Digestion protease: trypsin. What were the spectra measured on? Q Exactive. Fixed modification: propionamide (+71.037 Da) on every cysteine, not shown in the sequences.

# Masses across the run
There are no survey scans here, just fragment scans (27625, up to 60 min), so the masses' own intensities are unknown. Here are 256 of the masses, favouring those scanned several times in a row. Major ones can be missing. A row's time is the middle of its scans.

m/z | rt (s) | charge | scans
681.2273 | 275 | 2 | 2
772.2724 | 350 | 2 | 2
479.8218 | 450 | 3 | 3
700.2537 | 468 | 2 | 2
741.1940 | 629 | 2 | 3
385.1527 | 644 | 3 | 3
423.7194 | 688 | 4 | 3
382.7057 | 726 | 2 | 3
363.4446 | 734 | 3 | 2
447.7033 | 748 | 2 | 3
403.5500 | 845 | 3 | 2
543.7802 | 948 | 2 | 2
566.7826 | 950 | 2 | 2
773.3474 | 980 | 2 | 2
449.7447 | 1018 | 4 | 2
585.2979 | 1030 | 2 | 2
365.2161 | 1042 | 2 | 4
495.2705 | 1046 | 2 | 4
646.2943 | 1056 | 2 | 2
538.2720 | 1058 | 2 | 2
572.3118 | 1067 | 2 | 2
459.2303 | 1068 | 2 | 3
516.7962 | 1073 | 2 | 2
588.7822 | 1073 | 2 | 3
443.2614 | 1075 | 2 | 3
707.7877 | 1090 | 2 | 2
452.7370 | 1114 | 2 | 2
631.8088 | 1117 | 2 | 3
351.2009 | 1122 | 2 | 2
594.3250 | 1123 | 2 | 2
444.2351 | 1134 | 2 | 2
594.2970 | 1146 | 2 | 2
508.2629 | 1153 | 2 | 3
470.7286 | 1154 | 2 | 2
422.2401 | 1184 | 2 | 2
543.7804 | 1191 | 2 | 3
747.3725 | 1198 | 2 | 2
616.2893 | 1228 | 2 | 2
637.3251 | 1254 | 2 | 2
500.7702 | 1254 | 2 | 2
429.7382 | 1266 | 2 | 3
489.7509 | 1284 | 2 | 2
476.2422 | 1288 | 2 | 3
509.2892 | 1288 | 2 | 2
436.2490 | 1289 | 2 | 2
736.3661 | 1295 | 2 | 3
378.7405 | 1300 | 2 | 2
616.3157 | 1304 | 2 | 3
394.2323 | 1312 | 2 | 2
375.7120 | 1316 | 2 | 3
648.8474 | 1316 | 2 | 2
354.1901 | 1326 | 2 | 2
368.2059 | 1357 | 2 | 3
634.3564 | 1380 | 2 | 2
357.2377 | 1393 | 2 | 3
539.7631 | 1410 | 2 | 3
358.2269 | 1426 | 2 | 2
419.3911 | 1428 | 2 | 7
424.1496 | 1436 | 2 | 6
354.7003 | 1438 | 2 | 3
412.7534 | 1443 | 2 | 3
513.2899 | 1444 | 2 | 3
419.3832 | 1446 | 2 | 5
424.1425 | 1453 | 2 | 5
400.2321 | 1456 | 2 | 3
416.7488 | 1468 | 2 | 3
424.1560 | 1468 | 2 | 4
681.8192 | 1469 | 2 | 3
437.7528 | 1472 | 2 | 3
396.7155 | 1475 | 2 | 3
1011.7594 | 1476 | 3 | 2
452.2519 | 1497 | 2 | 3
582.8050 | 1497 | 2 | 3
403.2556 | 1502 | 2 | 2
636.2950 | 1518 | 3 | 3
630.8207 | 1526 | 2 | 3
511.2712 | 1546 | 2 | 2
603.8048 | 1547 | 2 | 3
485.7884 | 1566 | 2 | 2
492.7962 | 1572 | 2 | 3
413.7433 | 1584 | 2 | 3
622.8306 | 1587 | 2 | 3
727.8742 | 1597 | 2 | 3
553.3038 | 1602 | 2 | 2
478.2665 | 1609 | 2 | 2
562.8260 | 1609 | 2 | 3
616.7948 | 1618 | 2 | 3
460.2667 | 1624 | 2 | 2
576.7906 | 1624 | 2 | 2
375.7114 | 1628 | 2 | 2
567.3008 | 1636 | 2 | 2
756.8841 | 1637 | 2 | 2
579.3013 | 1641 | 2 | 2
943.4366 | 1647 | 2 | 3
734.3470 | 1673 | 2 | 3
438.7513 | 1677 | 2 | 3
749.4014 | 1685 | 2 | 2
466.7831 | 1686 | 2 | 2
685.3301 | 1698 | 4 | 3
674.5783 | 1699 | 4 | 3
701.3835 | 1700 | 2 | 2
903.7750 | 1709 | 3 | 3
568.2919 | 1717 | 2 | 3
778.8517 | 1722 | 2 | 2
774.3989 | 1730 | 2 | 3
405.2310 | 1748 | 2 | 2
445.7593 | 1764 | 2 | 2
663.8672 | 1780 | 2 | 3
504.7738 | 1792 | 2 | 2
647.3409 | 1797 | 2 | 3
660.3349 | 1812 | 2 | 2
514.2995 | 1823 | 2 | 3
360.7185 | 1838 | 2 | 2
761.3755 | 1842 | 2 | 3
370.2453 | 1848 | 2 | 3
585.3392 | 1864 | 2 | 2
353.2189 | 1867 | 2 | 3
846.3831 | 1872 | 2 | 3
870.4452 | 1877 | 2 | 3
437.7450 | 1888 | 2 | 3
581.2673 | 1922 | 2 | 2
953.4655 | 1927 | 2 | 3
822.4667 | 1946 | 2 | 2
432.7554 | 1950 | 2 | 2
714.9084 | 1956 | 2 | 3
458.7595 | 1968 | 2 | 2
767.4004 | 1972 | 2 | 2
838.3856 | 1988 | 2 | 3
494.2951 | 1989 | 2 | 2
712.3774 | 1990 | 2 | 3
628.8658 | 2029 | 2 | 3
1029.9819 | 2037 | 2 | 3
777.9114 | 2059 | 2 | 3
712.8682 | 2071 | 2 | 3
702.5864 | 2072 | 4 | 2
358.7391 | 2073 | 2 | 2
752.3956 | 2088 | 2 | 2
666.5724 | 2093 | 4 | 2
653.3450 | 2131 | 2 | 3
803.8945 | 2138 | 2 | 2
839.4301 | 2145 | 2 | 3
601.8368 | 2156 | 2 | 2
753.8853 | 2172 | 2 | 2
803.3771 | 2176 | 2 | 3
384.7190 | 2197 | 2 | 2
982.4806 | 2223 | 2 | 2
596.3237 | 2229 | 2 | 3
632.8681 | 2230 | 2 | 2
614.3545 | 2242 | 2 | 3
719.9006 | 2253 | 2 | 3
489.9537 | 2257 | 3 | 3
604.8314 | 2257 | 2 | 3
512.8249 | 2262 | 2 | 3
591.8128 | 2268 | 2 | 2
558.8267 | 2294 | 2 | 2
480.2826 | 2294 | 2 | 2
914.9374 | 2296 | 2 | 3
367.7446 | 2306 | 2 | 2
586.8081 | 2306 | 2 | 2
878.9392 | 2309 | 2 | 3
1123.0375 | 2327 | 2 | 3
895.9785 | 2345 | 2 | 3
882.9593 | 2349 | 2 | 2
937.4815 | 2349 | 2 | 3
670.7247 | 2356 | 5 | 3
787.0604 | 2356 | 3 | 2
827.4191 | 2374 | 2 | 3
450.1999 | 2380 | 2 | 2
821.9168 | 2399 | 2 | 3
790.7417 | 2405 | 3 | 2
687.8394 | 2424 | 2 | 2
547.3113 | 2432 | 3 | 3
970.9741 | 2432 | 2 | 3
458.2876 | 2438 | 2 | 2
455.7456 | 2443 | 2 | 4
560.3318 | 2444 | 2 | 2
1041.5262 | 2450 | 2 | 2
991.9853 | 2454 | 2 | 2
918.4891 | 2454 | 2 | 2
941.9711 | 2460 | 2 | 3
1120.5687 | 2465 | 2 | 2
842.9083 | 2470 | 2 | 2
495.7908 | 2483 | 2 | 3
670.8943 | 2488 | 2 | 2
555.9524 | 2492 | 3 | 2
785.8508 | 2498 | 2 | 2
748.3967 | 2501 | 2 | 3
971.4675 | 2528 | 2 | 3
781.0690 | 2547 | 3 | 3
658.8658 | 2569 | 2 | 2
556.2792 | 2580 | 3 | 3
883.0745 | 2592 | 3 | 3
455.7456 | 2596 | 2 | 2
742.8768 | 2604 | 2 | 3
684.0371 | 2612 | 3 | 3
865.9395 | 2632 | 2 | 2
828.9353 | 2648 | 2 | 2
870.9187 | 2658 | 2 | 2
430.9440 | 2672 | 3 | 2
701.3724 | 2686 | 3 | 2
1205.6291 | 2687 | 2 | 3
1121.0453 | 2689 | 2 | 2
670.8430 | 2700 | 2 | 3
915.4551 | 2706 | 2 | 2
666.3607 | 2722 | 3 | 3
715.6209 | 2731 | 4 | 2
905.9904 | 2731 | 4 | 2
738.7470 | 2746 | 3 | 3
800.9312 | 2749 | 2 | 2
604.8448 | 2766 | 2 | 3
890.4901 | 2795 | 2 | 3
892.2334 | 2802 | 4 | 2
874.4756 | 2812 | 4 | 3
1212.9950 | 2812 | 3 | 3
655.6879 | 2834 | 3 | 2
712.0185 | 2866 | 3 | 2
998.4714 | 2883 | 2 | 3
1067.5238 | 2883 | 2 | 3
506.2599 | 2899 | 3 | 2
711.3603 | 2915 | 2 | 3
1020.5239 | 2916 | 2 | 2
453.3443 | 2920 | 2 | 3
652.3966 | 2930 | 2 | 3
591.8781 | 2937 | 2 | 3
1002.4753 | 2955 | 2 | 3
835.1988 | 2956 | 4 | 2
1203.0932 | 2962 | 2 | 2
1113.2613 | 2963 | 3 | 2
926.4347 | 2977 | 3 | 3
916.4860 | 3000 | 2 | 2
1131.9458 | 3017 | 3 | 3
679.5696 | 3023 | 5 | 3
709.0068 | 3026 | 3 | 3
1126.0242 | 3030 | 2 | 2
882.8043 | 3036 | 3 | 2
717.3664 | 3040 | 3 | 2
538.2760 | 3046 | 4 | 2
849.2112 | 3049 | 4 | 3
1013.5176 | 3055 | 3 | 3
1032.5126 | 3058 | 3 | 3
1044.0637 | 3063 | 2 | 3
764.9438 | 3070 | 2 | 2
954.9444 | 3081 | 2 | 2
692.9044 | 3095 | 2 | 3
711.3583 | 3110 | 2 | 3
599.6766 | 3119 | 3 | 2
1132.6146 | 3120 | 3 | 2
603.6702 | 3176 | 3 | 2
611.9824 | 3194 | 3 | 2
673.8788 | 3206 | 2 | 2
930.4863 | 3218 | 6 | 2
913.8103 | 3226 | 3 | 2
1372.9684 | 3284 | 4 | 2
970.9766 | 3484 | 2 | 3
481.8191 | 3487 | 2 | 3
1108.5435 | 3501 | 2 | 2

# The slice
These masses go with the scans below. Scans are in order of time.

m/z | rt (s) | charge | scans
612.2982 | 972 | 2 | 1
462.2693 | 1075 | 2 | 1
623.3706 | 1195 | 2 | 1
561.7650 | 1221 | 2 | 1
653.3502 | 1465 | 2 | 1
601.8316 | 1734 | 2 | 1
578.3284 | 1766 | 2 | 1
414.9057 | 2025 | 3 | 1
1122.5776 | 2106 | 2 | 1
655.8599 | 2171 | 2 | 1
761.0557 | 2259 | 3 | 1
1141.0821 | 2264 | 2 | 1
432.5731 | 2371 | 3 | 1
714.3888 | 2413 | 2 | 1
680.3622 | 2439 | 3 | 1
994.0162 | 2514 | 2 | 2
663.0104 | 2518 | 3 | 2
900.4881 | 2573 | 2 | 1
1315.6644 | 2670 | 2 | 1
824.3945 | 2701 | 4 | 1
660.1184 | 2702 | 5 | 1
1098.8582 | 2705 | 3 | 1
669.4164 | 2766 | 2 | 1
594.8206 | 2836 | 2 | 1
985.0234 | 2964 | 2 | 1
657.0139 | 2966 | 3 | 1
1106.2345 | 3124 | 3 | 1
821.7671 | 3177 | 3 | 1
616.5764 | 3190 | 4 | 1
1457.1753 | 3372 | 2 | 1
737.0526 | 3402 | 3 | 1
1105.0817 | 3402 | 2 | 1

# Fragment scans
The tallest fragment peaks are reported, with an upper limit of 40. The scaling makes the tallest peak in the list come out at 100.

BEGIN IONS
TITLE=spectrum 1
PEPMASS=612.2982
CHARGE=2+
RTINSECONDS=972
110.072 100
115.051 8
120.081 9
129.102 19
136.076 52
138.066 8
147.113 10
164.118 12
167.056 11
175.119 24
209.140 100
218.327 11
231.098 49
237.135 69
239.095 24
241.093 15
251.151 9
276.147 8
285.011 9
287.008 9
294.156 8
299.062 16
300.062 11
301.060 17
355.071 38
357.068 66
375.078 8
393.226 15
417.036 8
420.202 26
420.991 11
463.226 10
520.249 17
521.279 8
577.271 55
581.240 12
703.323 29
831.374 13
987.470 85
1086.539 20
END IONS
Assignment: HVGVQPADACR [0.90]
Annotation: 110.072 is imm H | 175.119 is y1 | 209.140 is a2 | 237.135 is b2 | 276.147 is b3-H2O | 294.156 is b3 | 393.226 is b4 | 420.202 is y3 | 521.279 is b5 | 703.323 is y6 | 831.374 is y7 | 987.470 is y9 | 1086.539 is y10

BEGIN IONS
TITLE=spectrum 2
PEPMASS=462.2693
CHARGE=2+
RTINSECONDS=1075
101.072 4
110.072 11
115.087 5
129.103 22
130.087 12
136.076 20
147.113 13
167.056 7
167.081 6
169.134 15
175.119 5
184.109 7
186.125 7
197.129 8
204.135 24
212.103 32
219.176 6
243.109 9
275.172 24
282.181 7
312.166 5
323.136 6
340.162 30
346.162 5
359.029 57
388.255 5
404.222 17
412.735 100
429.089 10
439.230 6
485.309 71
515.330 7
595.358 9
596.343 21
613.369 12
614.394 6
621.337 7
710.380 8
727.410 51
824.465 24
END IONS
Assignment: VPNQPLAGK [0.99]
Annotation: 101.072 is imm Q | 129.103 is y1-H2O | 130.087 is y1-NH3 | 147.113 is y1 | 169.134 is a2 | 184.109 is int. PN-CO | 186.125 is y2-H2O | 197.129 is b2 | 204.135 is y2 | 212.103 is int. PN | 243.109 is int. NQ | 275.172 is y3 | 282.181 is int. PLA | 340.162 is int. PNQ | 388.255 is y4 | 404.222 is y8-NH3 2+ | 412.735 is y8 2+ | 439.230 is b4 | 485.309 is y5 | 596.343 is y6-NH3 | 613.369 is y6 | 621.337 is int. PNQPLA | 710.380 is y7-NH3 | 727.410 is y7 | 824.465 is y8

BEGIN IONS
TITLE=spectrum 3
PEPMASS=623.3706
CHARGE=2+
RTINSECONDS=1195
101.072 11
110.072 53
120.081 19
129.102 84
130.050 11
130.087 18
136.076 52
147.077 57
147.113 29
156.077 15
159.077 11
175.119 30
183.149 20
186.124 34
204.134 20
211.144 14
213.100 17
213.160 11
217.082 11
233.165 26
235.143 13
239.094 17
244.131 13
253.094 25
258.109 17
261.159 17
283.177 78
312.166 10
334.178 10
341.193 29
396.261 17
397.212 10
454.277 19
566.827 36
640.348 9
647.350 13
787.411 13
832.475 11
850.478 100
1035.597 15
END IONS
Assignment: LPGKPLADIHGK [0.99]
Annotation: 110.072 is imm H | 129.102 is y1-H2O | 130.087 is y1-NH3 | 147.113 is y1 | 183.149 is a2 | 186.124 is y2-H2O | 204.134 is y2 | 211.144 is b2 | 283.177 is int. PGK | 341.193 is y3 | 396.261 is b4 | 454.277 is y4 | 566.827 is y11 2+ | 640.348 is y6 | 647.350 is int. PLADIH | 832.475 is y8-H2O | 850.478 is y8 | 1035.597 is y10

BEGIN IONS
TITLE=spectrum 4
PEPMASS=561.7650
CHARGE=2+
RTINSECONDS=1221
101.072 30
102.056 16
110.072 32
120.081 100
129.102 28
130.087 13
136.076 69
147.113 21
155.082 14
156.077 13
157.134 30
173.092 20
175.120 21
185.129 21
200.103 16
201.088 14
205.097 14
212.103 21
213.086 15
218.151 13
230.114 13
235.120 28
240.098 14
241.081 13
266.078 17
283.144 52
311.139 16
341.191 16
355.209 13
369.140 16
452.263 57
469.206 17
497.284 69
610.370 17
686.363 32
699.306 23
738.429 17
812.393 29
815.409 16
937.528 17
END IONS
Assignment: FYINDEHGK [0.99]
Annotation: 102.056 is imm E | 110.072 is imm H | 120.081 is imm F | 129.102 is y1-H2O | 130.087 is y1-NH3 | 136.076 is imm Y | 147.113 is y1 | 283.144 is a2 | 311.139 is b2 | 341.191 is y3 | 699.306 is y6 | 812.393 is y7

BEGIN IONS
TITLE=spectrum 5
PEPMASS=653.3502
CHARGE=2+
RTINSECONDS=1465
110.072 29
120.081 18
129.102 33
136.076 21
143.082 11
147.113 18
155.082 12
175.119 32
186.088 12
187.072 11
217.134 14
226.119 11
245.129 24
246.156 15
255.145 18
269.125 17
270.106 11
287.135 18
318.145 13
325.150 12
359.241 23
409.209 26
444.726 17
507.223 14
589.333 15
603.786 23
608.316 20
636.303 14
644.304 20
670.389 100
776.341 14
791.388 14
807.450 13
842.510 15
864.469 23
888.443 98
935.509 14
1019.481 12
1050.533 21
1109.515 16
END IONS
Assignment: AALDAGHPVDLAR [0.99]
Annotation: 110.072 is imm H | 143.082 is b2 | 175.119 is y1 | 246.156 is y2 | 359.241 is y3 | 670.389 is y6 | 807.450 is y7 | 864.469 is y8 | 935.509 is y9 | 1050.533 is y10

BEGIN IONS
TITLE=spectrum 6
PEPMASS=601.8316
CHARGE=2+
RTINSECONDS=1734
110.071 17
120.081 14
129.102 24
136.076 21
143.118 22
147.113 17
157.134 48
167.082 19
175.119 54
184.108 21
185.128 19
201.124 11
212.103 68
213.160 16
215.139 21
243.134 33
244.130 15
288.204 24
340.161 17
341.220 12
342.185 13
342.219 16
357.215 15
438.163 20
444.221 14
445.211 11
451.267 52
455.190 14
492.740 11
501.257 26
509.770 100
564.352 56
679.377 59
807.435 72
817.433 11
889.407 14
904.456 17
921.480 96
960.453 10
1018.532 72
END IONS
Assignment: LAPNQDIYLR [0.99]
Annotation: 136.076 is imm Y | 157.134 is a2 | 175.119 is y1 | 184.108 is int. PN-CO | 185.128 is b2 | 212.103 is int. PN | 288.204 is y2 | 340.161 is int. PNQ | 451.267 is y3 | 455.190 is int. PNQD | 501.257 is y8-NH3 2+ | 509.770 is y8 2+ | 564.352 is y4 | 679.377 is y5 | 807.435 is y6 | 904.456 is y7-NH3 | 921.480 is y7 | 1018.532 is y8

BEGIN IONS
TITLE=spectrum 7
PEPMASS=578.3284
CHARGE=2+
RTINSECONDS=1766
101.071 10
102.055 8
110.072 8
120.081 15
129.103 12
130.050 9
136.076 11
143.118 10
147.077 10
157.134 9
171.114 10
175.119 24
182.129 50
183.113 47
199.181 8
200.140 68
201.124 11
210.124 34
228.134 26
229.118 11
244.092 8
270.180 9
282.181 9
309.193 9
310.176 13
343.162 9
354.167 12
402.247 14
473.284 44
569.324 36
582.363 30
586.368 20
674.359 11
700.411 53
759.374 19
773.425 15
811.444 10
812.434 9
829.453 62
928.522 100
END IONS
Assignment: QVVENIANLR [0.99]
Annotation: 101.071 is a1 | 102.055 is imm E | 175.119 is y1 | 200.140 is a2 | 201.124 is int. VE-CO | 210.124 is b2-H2O | 228.134 is b2 | 229.118 is int. VE | 244.092 is int. EN | 309.193 is b3-H2O | 310.176 is b3-NH3 | 343.162 is int. VEN | 402.247 is y3 | 473.284 is y4 | 569.324 is precursor-H2O 2+ | 586.368 is y5 | 700.411 is y6 | 811.444 is y7-H2O | 812.434 is y7-NH3 | 829.453 is y7 | 928.522 is y8

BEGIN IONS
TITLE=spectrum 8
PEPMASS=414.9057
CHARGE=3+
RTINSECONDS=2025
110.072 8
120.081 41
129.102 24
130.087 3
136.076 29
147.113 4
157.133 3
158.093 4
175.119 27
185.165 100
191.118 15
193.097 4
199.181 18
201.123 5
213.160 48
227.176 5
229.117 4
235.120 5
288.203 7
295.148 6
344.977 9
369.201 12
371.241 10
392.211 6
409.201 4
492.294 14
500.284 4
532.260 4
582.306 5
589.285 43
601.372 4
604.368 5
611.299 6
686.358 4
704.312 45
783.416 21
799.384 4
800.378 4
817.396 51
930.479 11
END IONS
Assignment: AFLKPWEPVR [0.95]
Annotation: 120.081 is imm F | 158.093 is y1-NH3 | 175.119 is y1 | 191.118 is a2 | 371.241 is y3 | 392.211 is y6 2+ | 500.284 is y4 | 686.358 is y5 | 783.416 is y6
Further peaks fit a co-eluting peptide: VLVILDGYGHR/3 at m/z 414.57, with 213.160 is b2 | 369.201 is y3 | 532.260 is y4 | 589.285 is y5 | 704.312 is y6 | 817.396 is y7 | 930.479 is y8

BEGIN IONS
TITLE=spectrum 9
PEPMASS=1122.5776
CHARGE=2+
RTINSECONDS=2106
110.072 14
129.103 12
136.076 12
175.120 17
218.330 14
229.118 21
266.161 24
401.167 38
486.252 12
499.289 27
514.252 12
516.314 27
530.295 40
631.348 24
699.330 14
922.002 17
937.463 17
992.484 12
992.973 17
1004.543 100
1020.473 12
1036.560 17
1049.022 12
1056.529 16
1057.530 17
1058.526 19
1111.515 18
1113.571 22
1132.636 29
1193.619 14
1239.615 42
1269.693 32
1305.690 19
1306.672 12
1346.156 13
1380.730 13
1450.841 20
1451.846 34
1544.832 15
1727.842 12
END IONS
Assignment: GDIDLNAFQHKPYLDQQIK isolated at M+1 [0.99]
Annotation: 110.072 is imm H | 129.103 is y1-H2O | 136.076 is imm Y | 229.118 is int. DI | 266.161 is int. HK | 401.167 is b4 | 499.289 is y4-NH3 | 514.252 is b5 | 516.314 is y4 | 631.348 is y5 | 699.330 is b7 | 922.002 is y15 2+ | 992.484 is b17 2+ | 1004.543 is y8 | 1049.022 is b18 2+ | 1111.515 is b10 | 1113.571 is precursor-NH3 2+ | 1132.636 is y9 | 1239.615 is b11 | 1269.693 is y10 | 1380.730 is y11-NH3 | 1544.832 is y12 | 1727.842 is b15

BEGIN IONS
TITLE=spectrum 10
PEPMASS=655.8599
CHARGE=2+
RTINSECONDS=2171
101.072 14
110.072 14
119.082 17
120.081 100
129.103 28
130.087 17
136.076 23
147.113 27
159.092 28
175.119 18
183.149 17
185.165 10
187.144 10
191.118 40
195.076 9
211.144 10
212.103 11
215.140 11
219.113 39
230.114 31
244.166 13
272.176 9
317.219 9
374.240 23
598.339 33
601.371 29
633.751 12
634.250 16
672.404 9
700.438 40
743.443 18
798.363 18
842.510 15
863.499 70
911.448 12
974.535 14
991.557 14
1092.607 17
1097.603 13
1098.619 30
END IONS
Assignment: FATQYVNLGGIK [0.99]
Annotation: 101.072 is imm Q | 120.081 is imm F | 129.103 is y1-H2O | 130.087 is y1-NH3 | 136.076 is imm Y | 147.113 is y1 | 191.118 is a2 | 212.103 is int. TQ-H2O | 219.113 is b2 | 230.114 is int. TQ | 317.219 is y3 | 374.240 is y4 | 601.371 is y6 | 700.438 is y7 | 863.499 is y8 | 974.535 is y9-NH3 | 991.557 is y9 | 1092.607 is y10

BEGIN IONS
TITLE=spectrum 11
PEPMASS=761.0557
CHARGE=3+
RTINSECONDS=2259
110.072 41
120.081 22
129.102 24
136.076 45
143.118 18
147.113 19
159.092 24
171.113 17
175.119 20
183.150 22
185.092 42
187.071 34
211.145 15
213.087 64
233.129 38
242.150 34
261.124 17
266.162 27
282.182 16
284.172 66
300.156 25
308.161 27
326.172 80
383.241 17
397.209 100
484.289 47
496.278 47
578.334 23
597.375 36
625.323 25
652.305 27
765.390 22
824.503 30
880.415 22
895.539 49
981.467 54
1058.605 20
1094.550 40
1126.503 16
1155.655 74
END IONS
Assignment: DPIAVESGENNPYANIITVHK [0.99]
Annotation: 110.072 is imm H | 129.102 is y1-H2O | 136.076 is imm Y | 143.118 is int. AV-CO | 147.113 is y1 | 171.113 is int. AV | 183.150 is int. PI-CO | 185.092 is a2 | 187.071 is int. GE | 211.145 is int. PI | 213.087 is b2 | 233.129 is int. PY-CO | 261.124 is int. PY | 266.162 is y2-H2O | 282.182 is int. PIA | 284.172 is y2 | 300.156 is int. AVE | 308.161 is b3-H2O | 326.172 is b3 | 383.241 is y3 | 397.209 is b4 | 484.289 is y4 | 496.278 is b5 | 578.334 is y10 2+ | 597.375 is y5 | 625.323 is b6 | 824.503 is y7 | 880.415 is b9-H2O | 895.539 is y8 | 1058.605 is y9 | 1126.503 is b11 | 1155.655 is y10

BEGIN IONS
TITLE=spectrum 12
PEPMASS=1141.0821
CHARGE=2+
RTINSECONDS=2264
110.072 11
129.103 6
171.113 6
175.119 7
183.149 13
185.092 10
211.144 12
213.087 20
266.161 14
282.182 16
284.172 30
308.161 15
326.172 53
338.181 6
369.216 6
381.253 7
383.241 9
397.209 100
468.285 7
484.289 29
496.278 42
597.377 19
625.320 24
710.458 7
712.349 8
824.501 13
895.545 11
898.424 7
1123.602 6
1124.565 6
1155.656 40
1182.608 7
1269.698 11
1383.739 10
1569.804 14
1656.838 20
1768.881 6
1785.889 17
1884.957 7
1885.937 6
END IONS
Same neutral mass as scan 11, at another charge and at about the same time. The peaks in common include that scan's b6, y2, y3, y4, y5, y7, y8 and y10.
Assignment: DPIAVESGENNPYANIITVHK [0.99]
Annotation: 110.072 is imm H | 129.103 is y1-H2O | 171.113 is int. AV | 183.149 is int. PI-CO | 185.092 is a2 | 211.144 is int. PI | 213.087 is b2 | 266.161 is y2-H2O | 282.182 is int. PIA | 284.172 is y2 | 308.161 is b3-H2O | 326.172 is b3 | 338.181 is int. TVH | 369.216 is a4 | 381.253 is int. PIAV | 383.241 is y3 | 397.209 is b4 | 468.285 is a5 | 484.289 is y4 | 496.278 is b5 | 597.377 is y5 | 625.320 is b6 | 710.458 is y6 | 712.349 is b7 | 824.501 is y7 | 895.545 is y8 | 898.424 is b9 | 1155.656 is y10 | 1269.698 is y11 | 1383.739 is y12 | 1569.804 is y14 | 1656.838 is y15 | 1785.889 is y16 | 1884.957 is y17

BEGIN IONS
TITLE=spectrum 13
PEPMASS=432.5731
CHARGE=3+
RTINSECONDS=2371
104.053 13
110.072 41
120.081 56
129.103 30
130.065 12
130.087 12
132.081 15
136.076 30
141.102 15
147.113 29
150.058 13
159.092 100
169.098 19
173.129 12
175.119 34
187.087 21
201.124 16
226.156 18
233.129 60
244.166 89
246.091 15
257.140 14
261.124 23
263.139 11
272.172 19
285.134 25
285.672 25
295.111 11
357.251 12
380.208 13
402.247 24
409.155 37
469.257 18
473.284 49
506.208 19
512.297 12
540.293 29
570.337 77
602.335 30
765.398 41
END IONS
Assignment: HFLAAWPALNR [0.99]
Annotation: 110.072 is imm H | 120.081 is imm F | 141.102 is int. PA-CO | 159.092 is imm W | 169.098 is int. PA | 175.119 is y1 | 257.140 is a2 | 285.134 is b2 | 285.672 is y5 2+ | 380.208 is b3-H2O | 402.247 is y3 | 469.257 is b4 | 473.284 is y4 | 512.297 is a5 | 540.293 is b5 | 570.337 is y5

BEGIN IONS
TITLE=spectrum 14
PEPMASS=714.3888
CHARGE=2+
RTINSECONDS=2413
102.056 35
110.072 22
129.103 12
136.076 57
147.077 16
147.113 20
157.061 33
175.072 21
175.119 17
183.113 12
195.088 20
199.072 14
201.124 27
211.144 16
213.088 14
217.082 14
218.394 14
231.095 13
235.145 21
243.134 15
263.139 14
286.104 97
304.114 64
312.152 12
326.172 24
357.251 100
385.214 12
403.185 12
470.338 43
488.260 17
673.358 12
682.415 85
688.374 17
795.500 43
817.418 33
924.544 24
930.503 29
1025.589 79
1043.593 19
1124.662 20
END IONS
Assignment: SSEVTELPDLPLK [0.99]
Annotation: 102.056 is imm E | 129.103 is y1-H2O | 147.077 is a2 | 147.113 is y1 | 157.061 is b2-H2O | 175.072 is b2 | 183.113 is int. VT-H2O | 199.072 is int. SE-H2O | 201.124 is int. VT | 211.144 is int. LP | 213.088 is int. PD | 217.082 is int. SE | 243.134 is int. EL | 286.104 is b3-H2O | 304.114 is b3 | 326.172 is int. LPD | 357.251 is y3 | 403.185 is b4 | 470.338 is y4 | 682.415 is y6 | 795.500 is y7 | 924.544 is y8 | 1025.589 is y9 | 1124.662 is y10

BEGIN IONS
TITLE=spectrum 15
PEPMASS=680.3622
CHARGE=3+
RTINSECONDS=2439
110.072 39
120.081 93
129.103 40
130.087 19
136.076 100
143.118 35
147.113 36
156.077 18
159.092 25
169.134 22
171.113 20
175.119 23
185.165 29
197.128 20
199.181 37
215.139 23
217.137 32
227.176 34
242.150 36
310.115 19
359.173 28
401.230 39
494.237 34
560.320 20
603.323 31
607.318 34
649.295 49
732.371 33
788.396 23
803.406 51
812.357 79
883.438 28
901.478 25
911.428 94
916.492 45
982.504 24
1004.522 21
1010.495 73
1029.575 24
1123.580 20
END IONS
Assignment: RYEAEYVVILAGDHIYK [0.99]
Annotation: 110.072 is imm H | 129.103 is y1-H2O | 130.087 is y1-NH3 | 136.076 is imm Y | 147.113 is y1 | 199.181 is int. IL-CO | 227.176 is int. IL | 242.150 is int. LAG | 310.115 is int. GDH | 560.320 is y4 | 649.295 is b5 | 732.371 is y6 | 803.406 is y7 | 812.357 is b6 | 883.438 is a7 | 911.428 is b7 | 916.492 is y8 | 982.504 is a8 | 1010.495 is b8 | 1029.575 is y9 | 1123.580 is b9

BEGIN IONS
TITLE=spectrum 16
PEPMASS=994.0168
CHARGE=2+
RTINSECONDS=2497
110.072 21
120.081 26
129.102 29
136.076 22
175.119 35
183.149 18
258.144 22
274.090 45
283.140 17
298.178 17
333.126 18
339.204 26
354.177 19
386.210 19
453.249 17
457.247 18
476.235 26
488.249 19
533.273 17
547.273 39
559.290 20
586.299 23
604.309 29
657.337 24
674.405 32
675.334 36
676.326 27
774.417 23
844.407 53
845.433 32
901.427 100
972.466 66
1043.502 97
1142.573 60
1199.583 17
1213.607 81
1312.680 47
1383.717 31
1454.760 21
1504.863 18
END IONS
Assignment: FGVSAAAAVAVAAGPAEAAEEK [0.99]
Annotation: 120.081 is imm F | 129.102 is y1-H2O | 258.144 is y2-H2O | 476.235 is y4 | 533.273 is b6 | 547.273 is y5 | 586.299 is b7-H2O | 604.309 is b7 | 657.337 is b8-H2O | 774.417 is b9 | 844.407 is y8 | 901.427 is y9 | 972.466 is y10 | 1043.502 is y11 | 1142.573 is y12 | 1213.607 is y13 | 1312.680 is y14 | 1383.717 is y15 | 1454.760 is y16

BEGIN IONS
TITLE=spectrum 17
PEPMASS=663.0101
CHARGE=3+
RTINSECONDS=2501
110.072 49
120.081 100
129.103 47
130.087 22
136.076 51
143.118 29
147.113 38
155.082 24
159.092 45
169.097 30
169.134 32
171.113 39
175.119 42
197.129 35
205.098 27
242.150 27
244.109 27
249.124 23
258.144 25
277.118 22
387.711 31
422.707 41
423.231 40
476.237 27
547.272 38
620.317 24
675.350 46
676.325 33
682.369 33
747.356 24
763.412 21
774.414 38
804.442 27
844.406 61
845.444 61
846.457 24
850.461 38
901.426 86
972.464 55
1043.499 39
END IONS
The same neutral mass as scan 16, at another charge and at about the same time. Shared peaks include scan 16's b9, y4, y5, y8, y9, y10 and y11.
Assignment: FGVSAAAAVAVAAGPAEAAEEK [0.99]
Annotation: 120.081 is imm F | 129.103 is y1-H2O | 130.087 is y1-NH3 | 143.118 is int. AV-CO | 147.113 is y1 | 155.082 is int. GP | 169.097 is int. PA | 171.113 is int. AV | 205.098 is b2 | 242.150 is int. AAV | 258.144 is y2-H2O | 422.707 is y8 2+ | 476.237 is y4 | 547.272 is y5 | 675.350 is b8 | 676.325 is y6 | 747.356 is y7 | 774.414 is b9 | 844.406 is y8 | 845.444 is b10 | 901.426 is y9 | 972.464 is y10 | 1043.499 is y11

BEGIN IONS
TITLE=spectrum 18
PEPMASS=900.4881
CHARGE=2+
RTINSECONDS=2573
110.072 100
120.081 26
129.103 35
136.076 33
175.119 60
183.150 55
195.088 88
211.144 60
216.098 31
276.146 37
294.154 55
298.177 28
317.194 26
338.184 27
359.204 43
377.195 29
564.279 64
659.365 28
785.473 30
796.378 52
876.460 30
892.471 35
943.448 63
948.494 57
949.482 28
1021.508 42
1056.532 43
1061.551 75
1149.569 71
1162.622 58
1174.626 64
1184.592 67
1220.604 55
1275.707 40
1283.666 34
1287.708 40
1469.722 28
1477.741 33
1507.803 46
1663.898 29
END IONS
Assignment: TNPSLILNAAQIPEYR [0.99]
Annotation: 136.076 is imm Y | 175.119 is y1 | 216.098 is b2 | 298.177 is int. PSL | 338.184 is y2 | 564.279 is y4 | 876.460 is y7 | 1174.626 is y10 | 1287.708 is y11

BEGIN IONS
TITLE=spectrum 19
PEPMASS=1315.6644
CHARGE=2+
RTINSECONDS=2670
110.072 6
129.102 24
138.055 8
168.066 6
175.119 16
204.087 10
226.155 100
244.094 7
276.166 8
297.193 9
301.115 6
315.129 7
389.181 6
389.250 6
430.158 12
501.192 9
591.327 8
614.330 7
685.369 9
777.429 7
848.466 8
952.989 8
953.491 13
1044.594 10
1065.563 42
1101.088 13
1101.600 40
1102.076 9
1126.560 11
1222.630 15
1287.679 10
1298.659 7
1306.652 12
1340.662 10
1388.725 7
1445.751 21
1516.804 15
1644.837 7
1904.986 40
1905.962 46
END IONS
Assignment: ADNEAPKPYQAGTWGPVASVAMITR [0.99]
Annotation: 175.119 is y1 | 226.155 is int. PK | 244.094 is int. NE | 276.166 is y2 | 297.193 is int. APK | 301.115 is b3 | 315.129 is int. NEA | 389.181 is int. PYQ | 389.250 is y3 | 430.158 is b4 | 501.192 is b5 | 591.327 is y5 | 614.330 is int. PKPYQ | 685.369 is int. PKPYQA | 777.429 is y7 | 848.466 is y8 | 952.989 is y18 2+ | 953.491 is y18 2+ 13C | 1044.594 is y10 | 1065.563 is y20 2+ | 1101.088 is y21 2+ | 1101.600 is y11 | 1222.630 is y23 2+ | 1287.679 is y12 | 1306.652 is precursor-H2O 2+ | 1388.725 is y13 | 1445.751 is y14 | 1516.804 is y15 | 1644.837 is y16 | 1904.986 is y18

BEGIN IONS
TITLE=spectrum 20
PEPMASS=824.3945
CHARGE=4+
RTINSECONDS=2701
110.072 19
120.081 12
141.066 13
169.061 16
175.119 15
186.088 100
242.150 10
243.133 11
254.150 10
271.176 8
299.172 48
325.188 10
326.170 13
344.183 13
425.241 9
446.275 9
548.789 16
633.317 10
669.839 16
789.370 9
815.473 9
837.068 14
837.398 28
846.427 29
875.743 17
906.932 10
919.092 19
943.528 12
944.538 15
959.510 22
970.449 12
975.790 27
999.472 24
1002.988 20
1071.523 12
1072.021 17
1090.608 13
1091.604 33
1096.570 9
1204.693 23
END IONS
Assignment: ANLAGLMDGYFHHEASIEGGQHLNVNVMNR [0.90]
Annotation: 110.072 is imm H | 120.081 is imm F | 169.061 is b2-NH3 | 175.119 is y1 | 186.088 is b2 | 242.150 is int. LAG | 271.176 is a3 | 299.172 is b3 | 548.789 is y9 2+ | 633.317 is y5 | 669.839 is y12 2+ | 837.068 is y22 3+ | 837.398 is y22 3+ 13C | 846.427 is y7 | 919.092 is y24 3+ | 959.510 is y8 | 975.790 is y26 3+ | 999.472 is y27 3+ | 1002.988 is y18 2+ | 1071.523 is y19 2+ | 1072.021 is y19 2+ 13C | 1096.570 is y9
Further peaks fit a co-eluting peptide: LETVLFQQQLGTLR/2 at m/z 823.47, with 243.133 is b2 | 344.183 is b3 | 446.275 is y4 | 815.473 is y7 | 943.528 is y8 | 1090.608 is y9

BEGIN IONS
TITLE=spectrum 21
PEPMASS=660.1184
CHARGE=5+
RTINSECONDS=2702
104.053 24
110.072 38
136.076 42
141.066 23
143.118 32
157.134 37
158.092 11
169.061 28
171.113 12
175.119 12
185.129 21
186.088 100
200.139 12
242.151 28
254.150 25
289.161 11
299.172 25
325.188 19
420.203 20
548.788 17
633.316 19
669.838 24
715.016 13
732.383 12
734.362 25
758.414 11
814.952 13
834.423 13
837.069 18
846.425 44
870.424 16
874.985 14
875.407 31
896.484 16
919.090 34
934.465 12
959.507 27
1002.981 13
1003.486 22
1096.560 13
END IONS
Assignment: ANLAGLMDGYFHHEASIEGGQHLNVNVMNR isolated at M+2 [0.99]
Annotation: 104.053 is imm M | 110.072 is imm H | 136.076 is imm Y | 143.118 is int. GL-CO | 157.134 is int. LA-CO | 158.092 is a2 | 169.061 is b2-NH3 | 171.113 is int. GL | 175.119 is y1 | 185.129 is int. LA | 186.088 is b2 | 242.151 is int. LAG | 289.161 is y2 | 299.172 is b3 | 420.203 is y3 | 548.788 is y9 2+ | 633.316 is y5 | 669.838 is y12 2+ | 732.383 is y6 | 734.362 is y13 2+ | 834.423 is y15 2+ | 837.069 is y22 3+ | 846.425 is y7 | 875.407 is y23 3+ | 919.090 is y24 3+ | 934.465 is y17 2+ | 959.507 is y8 | 1002.981 is y18 2+ | 1003.486 is y18 2+ 13C | 1096.560 is y9

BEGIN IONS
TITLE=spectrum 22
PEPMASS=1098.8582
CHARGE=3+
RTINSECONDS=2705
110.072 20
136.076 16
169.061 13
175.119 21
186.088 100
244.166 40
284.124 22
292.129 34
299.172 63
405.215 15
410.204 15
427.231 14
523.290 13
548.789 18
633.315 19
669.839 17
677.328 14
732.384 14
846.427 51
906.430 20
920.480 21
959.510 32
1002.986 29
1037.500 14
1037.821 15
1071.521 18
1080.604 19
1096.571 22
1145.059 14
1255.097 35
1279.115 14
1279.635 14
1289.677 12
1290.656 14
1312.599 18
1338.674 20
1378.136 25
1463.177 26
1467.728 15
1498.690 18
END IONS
Same neutral mass as scan 20, at another charge and at about the same time. Shared peaks include that scan's y5, y7, y8, y9, y9 2+, y12 2+, y18 2+ and y19 2+.
Assignment: ANLAGLMDGYFHHEASIEGGQHLNVNVMNR [0.99]
Annotation: 110.072 is imm H | 136.076 is imm Y | 169.061 is b2-NH3 | 175.119 is y1 | 186.088 is b2 | 299.172 is b3 | 410.204 is b5-NH3 | 427.231 is b5 | 523.290 is b6-NH3 | 548.789 is y9 2+ | 633.315 is y5 | 669.839 is y12 2+ | 732.384 is y6 | 846.427 is y7 | 959.510 is y8 | 1002.986 is y18 2+ | 1071.521 is y19 2+ | 1096.571 is y9 | 1145.059 is y20 2+ | 1255.097 is y22 2+ | 1312.599 is y23 2+ | 1338.674 is y12 | 1378.136 is y24 2+ | 1463.177 is y26 2+ | 1467.728 is y13 | 1498.690 is y27 2+

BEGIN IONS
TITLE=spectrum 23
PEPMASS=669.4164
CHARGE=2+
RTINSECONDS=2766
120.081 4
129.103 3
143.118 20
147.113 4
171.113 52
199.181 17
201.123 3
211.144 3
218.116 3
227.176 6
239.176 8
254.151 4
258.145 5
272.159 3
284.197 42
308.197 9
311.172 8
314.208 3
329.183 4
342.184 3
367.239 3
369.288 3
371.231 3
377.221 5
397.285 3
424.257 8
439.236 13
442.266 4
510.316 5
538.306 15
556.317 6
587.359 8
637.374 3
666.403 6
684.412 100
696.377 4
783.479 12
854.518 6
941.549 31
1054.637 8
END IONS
Assignment: AVLISAVPPLMVK [0.99]
Annotation: 129.103 is y1-H2O | 143.118 is a2 | 147.113 is y1 | 171.113 is b2 | 199.181 is int. LI-CO | 201.123 is int. IS | 211.144 is int. PL | 227.176 is int. LI | 254.151 is int. ISA-H2O | 258.145 is int. SAV | 272.159 is int. ISA | 284.197 is b3 | 308.197 is int. PPL | 314.208 is int. LIS | 342.184 is int. PLM | 369.288 is a4 | 371.231 is int. ISAV | 377.221 is y3 | 397.285 is b4 | 439.236 is int. PPLM | 538.306 is int. PPLMV | 587.359 is y5 | 684.412 is y6 | 783.479 is y7 | 854.518 is y8 | 941.549 is y9 | 1054.637 is y10

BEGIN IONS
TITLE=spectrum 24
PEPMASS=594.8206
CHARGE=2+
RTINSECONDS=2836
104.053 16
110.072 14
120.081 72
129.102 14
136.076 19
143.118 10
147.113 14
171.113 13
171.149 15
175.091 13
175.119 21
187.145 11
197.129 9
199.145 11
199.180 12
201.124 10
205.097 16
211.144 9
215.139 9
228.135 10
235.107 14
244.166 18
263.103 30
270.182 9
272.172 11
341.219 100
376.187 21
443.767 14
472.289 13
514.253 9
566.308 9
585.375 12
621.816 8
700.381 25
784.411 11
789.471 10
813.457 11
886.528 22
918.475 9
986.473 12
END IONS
Assignment: FDLIIMDPPK [0.99]
Annotation: 104.053 is imm M | 120.081 is imm F | 129.102 is y1-H2O | 147.113 is y1 | 235.107 is a2 | 244.166 is y2 | 263.103 is b2 | 341.219 is y3 | 376.187 is b3 | 813.457 is y7

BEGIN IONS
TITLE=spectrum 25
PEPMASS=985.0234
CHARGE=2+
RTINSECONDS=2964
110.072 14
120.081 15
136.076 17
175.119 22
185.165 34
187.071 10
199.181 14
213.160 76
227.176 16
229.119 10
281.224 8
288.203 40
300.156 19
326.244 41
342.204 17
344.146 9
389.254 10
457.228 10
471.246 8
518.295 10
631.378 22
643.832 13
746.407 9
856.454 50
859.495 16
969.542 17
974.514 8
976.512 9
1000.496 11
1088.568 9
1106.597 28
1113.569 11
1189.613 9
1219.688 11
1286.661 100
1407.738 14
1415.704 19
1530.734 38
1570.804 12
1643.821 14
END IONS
Assignment: EGLVYGMLHLPVEQDIR [0.90]
Annotation: 110.072 is imm H | 136.076 is imm Y | 175.119 is y1 | 187.071 is b2 | 288.203 is y2 | 300.156 is b3 | 856.454 is y7 | 969.542 is y8 | 976.512 is precursor-NH3 2+ | 1000.496 is b9 | 1106.597 is y9 | 1113.569 is b10 | 1219.688 is y10 | 1407.738 is y12 | 1570.804 is y13

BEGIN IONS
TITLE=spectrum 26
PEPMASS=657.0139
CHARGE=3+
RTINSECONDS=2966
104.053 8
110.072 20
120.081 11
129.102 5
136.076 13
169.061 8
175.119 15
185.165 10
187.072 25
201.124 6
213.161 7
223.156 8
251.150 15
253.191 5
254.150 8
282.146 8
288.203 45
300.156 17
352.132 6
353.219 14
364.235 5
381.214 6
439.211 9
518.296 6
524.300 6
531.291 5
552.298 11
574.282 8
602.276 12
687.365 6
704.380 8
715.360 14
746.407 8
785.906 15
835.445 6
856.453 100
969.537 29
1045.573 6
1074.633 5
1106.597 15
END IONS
The same neutral mass as scan 25, at another charge and at about the same time. Shared peaks include scan 25's b2, b3, y1, y2, y7, y8 and y9.
Assignment: EGLVYGMLHLPVEQDIR [0.99]
Annotation: 104.053 is imm M | 110.072 is imm H | 136.076 is imm Y | 169.061 is b2-H2O | 175.119 is y1 | 185.165 is int. LV-CO | 187.072 is b2 | 213.161 is int. LV | 223.156 is int. LH-CO | 251.150 is int. LH | 282.146 is b3-H2O | 288.203 is y2 | 300.156 is b3 | 352.132 is int. YGM | 364.235 is int. LHL | 381.214 is b4-H2O | 439.211 is int. GMLH | 531.291 is y4 | 704.380 is y12 2+ | 785.906 is y13 2+ | 835.445 is y14 2+ | 856.453 is y7 | 969.537 is y8 | 1106.597 is y9

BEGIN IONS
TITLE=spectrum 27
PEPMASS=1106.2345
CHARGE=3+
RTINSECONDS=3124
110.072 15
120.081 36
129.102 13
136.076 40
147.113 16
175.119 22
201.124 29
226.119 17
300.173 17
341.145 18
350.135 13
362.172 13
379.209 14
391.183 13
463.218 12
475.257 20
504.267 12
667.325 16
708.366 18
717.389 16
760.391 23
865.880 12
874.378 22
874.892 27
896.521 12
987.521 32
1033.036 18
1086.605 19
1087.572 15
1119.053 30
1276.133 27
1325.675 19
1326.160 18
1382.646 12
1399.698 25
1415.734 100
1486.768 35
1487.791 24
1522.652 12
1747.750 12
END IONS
Assignment: KNEINLALDGGDNLSYIAPTMVNLNLTQER [0.30]; KNELNLALDGGDNLSYIAPTMVNLNLTQER [0.30]
Annotation for the leading candidate: 136.076 is imm Y | 175.119 is y1 | 226.119 is b2-NH3 | 708.366 is y12 2+ | 760.391 is y6 | 896.521 is b8 | 987.521 is y8 | 1415.734 is y12 | 1486.768 is y13

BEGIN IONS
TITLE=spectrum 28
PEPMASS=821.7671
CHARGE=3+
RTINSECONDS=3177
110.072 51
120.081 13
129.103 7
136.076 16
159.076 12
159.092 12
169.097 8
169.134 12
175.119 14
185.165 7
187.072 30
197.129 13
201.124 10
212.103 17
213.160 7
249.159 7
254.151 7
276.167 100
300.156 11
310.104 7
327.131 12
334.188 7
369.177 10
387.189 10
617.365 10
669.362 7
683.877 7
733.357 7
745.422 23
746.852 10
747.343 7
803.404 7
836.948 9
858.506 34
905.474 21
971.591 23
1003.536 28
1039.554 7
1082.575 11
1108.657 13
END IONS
Assignment: GEISAPVHSSFGWHLIQLLDTR [0.99]
Annotation: 110.072 is imm H | 120.081 is imm F | 159.076 is a2 | 159.092 is imm W | 169.097 is int. AP | 169.134 is int. PV-CO | 175.119 is y1 | 187.072 is b2 | 197.129 is int. PV | 201.124 is int. IS | 276.167 is y2 | 300.156 is b3 | 334.188 is int. PVH | 369.177 is b4-H2O | 387.189 is b4 | 617.365 is y5 | 745.422 is y6 | 746.852 is b14 2+ | 836.948 is y14 2+ | 858.506 is y7 | 905.474 is y15 2+ | 971.591 is y8 | 1003.536 is y17 2+ | 1082.575 is y19 2+ | 1108.657 is y9

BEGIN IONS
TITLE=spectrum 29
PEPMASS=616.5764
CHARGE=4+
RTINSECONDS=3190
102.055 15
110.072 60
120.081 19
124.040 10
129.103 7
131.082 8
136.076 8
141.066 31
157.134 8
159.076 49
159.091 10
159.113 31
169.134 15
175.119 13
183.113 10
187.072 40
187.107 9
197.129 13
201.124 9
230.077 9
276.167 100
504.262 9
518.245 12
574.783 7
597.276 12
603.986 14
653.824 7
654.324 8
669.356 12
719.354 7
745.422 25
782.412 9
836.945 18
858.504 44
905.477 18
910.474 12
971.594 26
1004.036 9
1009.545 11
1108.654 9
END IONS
Same neutral mass as scan 28, in a different charge state and at about the same time. The peaks in common include that scan's y1, y2, y6, y7, y8, y9, y14 2+ and y15 2+.
Assignment: GEISAPVHSSFGWHLIQLLDTR [0.90]
Annotation: 102.055 is imm E | 110.072 is imm H | 120.081 is imm F | 159.076 is a2 | 159.091 is imm W | 169.134 is int. PV-CO | 175.119 is y1 | 183.113 is int. IS-H2O | 187.072 is b2 | 197.129 is int. PV | 201.124 is int. IS | 276.167 is y2 | 603.986 is y15 3+ | 669.356 is y17 3+ | 745.422 is y6 | 836.945 is y14 2+ | 858.504 is y7 | 905.477 is y15 2+ | 971.594 is y8 | 1108.654 is y9

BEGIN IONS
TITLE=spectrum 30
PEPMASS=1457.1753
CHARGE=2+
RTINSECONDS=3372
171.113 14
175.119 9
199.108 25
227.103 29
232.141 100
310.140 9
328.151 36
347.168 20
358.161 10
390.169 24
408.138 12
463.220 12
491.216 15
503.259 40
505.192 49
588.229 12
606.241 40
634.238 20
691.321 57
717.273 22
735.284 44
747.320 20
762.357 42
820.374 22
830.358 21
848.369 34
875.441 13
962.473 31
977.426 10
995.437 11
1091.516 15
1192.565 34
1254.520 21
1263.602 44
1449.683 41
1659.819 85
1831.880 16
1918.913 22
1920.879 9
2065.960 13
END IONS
Assignment: TPEYDELFSGDPIWATESLAGMGVDGR [0.99]
Annotation: 171.113 is a2 | 175.119 is y1 | 199.108 is b2 | 227.103 is int. PE | 232.141 is y2 | 310.140 is b3-H2O | 328.151 is b3 | 347.168 is y3 | 358.161 is int. DEL | 390.169 is int. PEY | 408.138 is int. EYD | 463.220 is a4 | 491.216 is b4 | 503.259 is y5 | 505.192 is int. PEYD | 588.229 is b5-H2O | 606.241 is b5 | 634.238 is int. PEYDE | 691.321 is y7 | 717.273 is b6-H2O | 735.284 is b6 | 747.320 is int. PEYDEL | 762.357 is y8 | 820.374 is a7 | 830.358 is b7-H2O | 848.369 is b7 | 875.441 is y9 | 962.473 is y10 | 977.426 is b8-H2O | 995.437 is b8 | 1091.516 is y11 | 1192.565 is y12 | 1254.520 is b11 | 1263.602 is y13 | 1449.683 is y14 | 1659.819 is y16 | 1831.880 is y18 | 1918.913 is y19 | 2065.960 is y20

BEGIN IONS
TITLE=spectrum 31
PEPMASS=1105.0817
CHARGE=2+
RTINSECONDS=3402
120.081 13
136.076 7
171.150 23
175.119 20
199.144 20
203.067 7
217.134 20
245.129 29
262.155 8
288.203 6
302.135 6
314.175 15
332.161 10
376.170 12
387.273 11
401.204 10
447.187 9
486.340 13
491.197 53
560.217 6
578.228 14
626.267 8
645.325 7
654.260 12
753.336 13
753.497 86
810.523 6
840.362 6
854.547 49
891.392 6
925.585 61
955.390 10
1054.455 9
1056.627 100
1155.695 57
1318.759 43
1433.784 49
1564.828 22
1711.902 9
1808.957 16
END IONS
Assignment: VVDSPFMDYVMATPGIVVLR [0.90]
Annotation: 120.081 is imm F | 136.076 is imm Y | 171.150 is a2 | 175.119 is y1 | 199.144 is b2 | 203.067 is int. DS | 217.134 is int. PF-CO | 245.129 is int. PF | 288.203 is y2 | 302.135 is int. VDS | 314.175 is b3 | 332.161 is int. SPF | 376.170 is int. PFM | 387.273 is y3 | 401.204 is b4 | 447.187 is int. DSPF | 486.340 is y4 | 491.197 is int. PFMD | 645.325 is b6 | 654.260 is int. PFMDY | 753.497 is y7 | 854.547 is y8 | 891.392 is b8 | 925.585 is y9 | 1054.455 is b9 | 1056.627 is y10 | 1155.695 is y11 | 1318.759 is y12 | 1433.784 is y13 | 1564.828 is y14 | 1711.902 is y15 | 1808.957 is y16

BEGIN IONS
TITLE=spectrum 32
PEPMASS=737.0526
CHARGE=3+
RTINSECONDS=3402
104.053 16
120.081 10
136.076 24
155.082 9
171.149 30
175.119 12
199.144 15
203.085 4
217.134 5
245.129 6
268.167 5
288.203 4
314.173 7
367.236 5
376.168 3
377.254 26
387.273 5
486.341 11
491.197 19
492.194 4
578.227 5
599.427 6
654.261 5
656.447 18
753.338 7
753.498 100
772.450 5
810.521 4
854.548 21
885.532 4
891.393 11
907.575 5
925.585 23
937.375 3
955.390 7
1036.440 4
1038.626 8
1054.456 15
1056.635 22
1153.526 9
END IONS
The same neutral mass as scan 31, at another charge and at about the same time. Recurring here: that scan's y1, y2, y3, y4, y7, y8, y9 and y10.
Assignment: VVDSPFMDYVMATPGIVVLR [0.99]
Annotation: 104.053 is imm M | 120.081 is imm F | 136.076 is imm Y | 155.082 is int. PG | 171.149 is a2 | 175.119 is y1 | 199.144 is b2 | 203.085 is int. MA | 217.134 is int. PF-CO | 245.129 is int. PF | 268.167 is int. PGI | 288.203 is y2 | 314.173 is b3 | 367.236 is int. PGIV | 376.168 is int. PFM | 377.254 is y7 2+ | 387.273 is y3 | 486.341 is y4 | 491.197 is int. PFMD | 599.427 is y5 | 654.261 is int. PFMDY | 656.447 is y6 | 753.498 is y7 | 854.548 is y8 | 891.393 is b8 | 907.575 is y9-H2O | 925.585 is y9 | 1036.440 is b9-H2O | 1054.456 is b9 | 1056.635 is y10 | 1153.526 is b10

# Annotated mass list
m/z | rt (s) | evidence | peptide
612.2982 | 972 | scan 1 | HVGVQPADACR
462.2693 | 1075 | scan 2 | VPNQPLAGK
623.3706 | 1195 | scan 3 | LPGKPLADIHGK
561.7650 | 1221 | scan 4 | FYINDEHGK
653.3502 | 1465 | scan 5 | AALDAGHPVDLAR
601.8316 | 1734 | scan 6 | LAPNQDIYLR
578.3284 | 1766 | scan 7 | QVVENIANLR
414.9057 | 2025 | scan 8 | AFLKPWEPVR
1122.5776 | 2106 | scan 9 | GDIDLNAFQHKPYLDQQIK isolated at M+1
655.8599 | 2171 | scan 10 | FATQYVNLGGIK
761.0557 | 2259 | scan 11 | DPIAVESGENNPYANIITVHK
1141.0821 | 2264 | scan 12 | DPIAVESGENNPYANIITVHK
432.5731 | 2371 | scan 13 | HFLAAWPALNR
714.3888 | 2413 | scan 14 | SSEVTELPDLPLK
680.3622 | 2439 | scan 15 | RYEAEYVVILAGDHIYK
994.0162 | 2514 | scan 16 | FGVSAAAAVAVAAGPAEAAEEK
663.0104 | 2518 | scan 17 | FGVSAAAAVAVAAGPAEAAEEK
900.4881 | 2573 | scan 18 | TNPSLILNAAQIPEYR
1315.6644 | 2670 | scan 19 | ADNEAPKPYQAGTWGPVASVAMITR
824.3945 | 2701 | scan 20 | ANLAGLMDGYFHHEASIEGGQHLNVNVMNR
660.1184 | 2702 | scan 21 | ANLAGLMDGYFHHEASIEGGQHLNVNVMNR isolated at M+2
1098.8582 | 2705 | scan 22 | ANLAGLMDGYFHHEASIEGGQHLNVNVMNR
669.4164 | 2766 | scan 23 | AVLISAVPPLMVK
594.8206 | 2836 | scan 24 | FDLIIMDPPK
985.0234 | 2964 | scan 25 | EGLVYGMLHLPVEQDIR
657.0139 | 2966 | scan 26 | EGLVYGMLHLPVEQDIR
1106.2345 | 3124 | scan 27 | KNEINLALDGGDNLSYIAPTMVNLNLTQER (only a guess)
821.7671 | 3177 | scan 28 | GEISAPVHSSFGWHLIQLLDTR
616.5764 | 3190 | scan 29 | GEISAPVHSSFGWHLIQLLDTR
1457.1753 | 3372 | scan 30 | TPEYDELFSGDPIWATESLAGMGVDGR
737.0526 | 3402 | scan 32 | VVDSPFMDYVMATPGIVVLR
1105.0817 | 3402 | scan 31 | VVDSPFMDYVMATPGIVVLR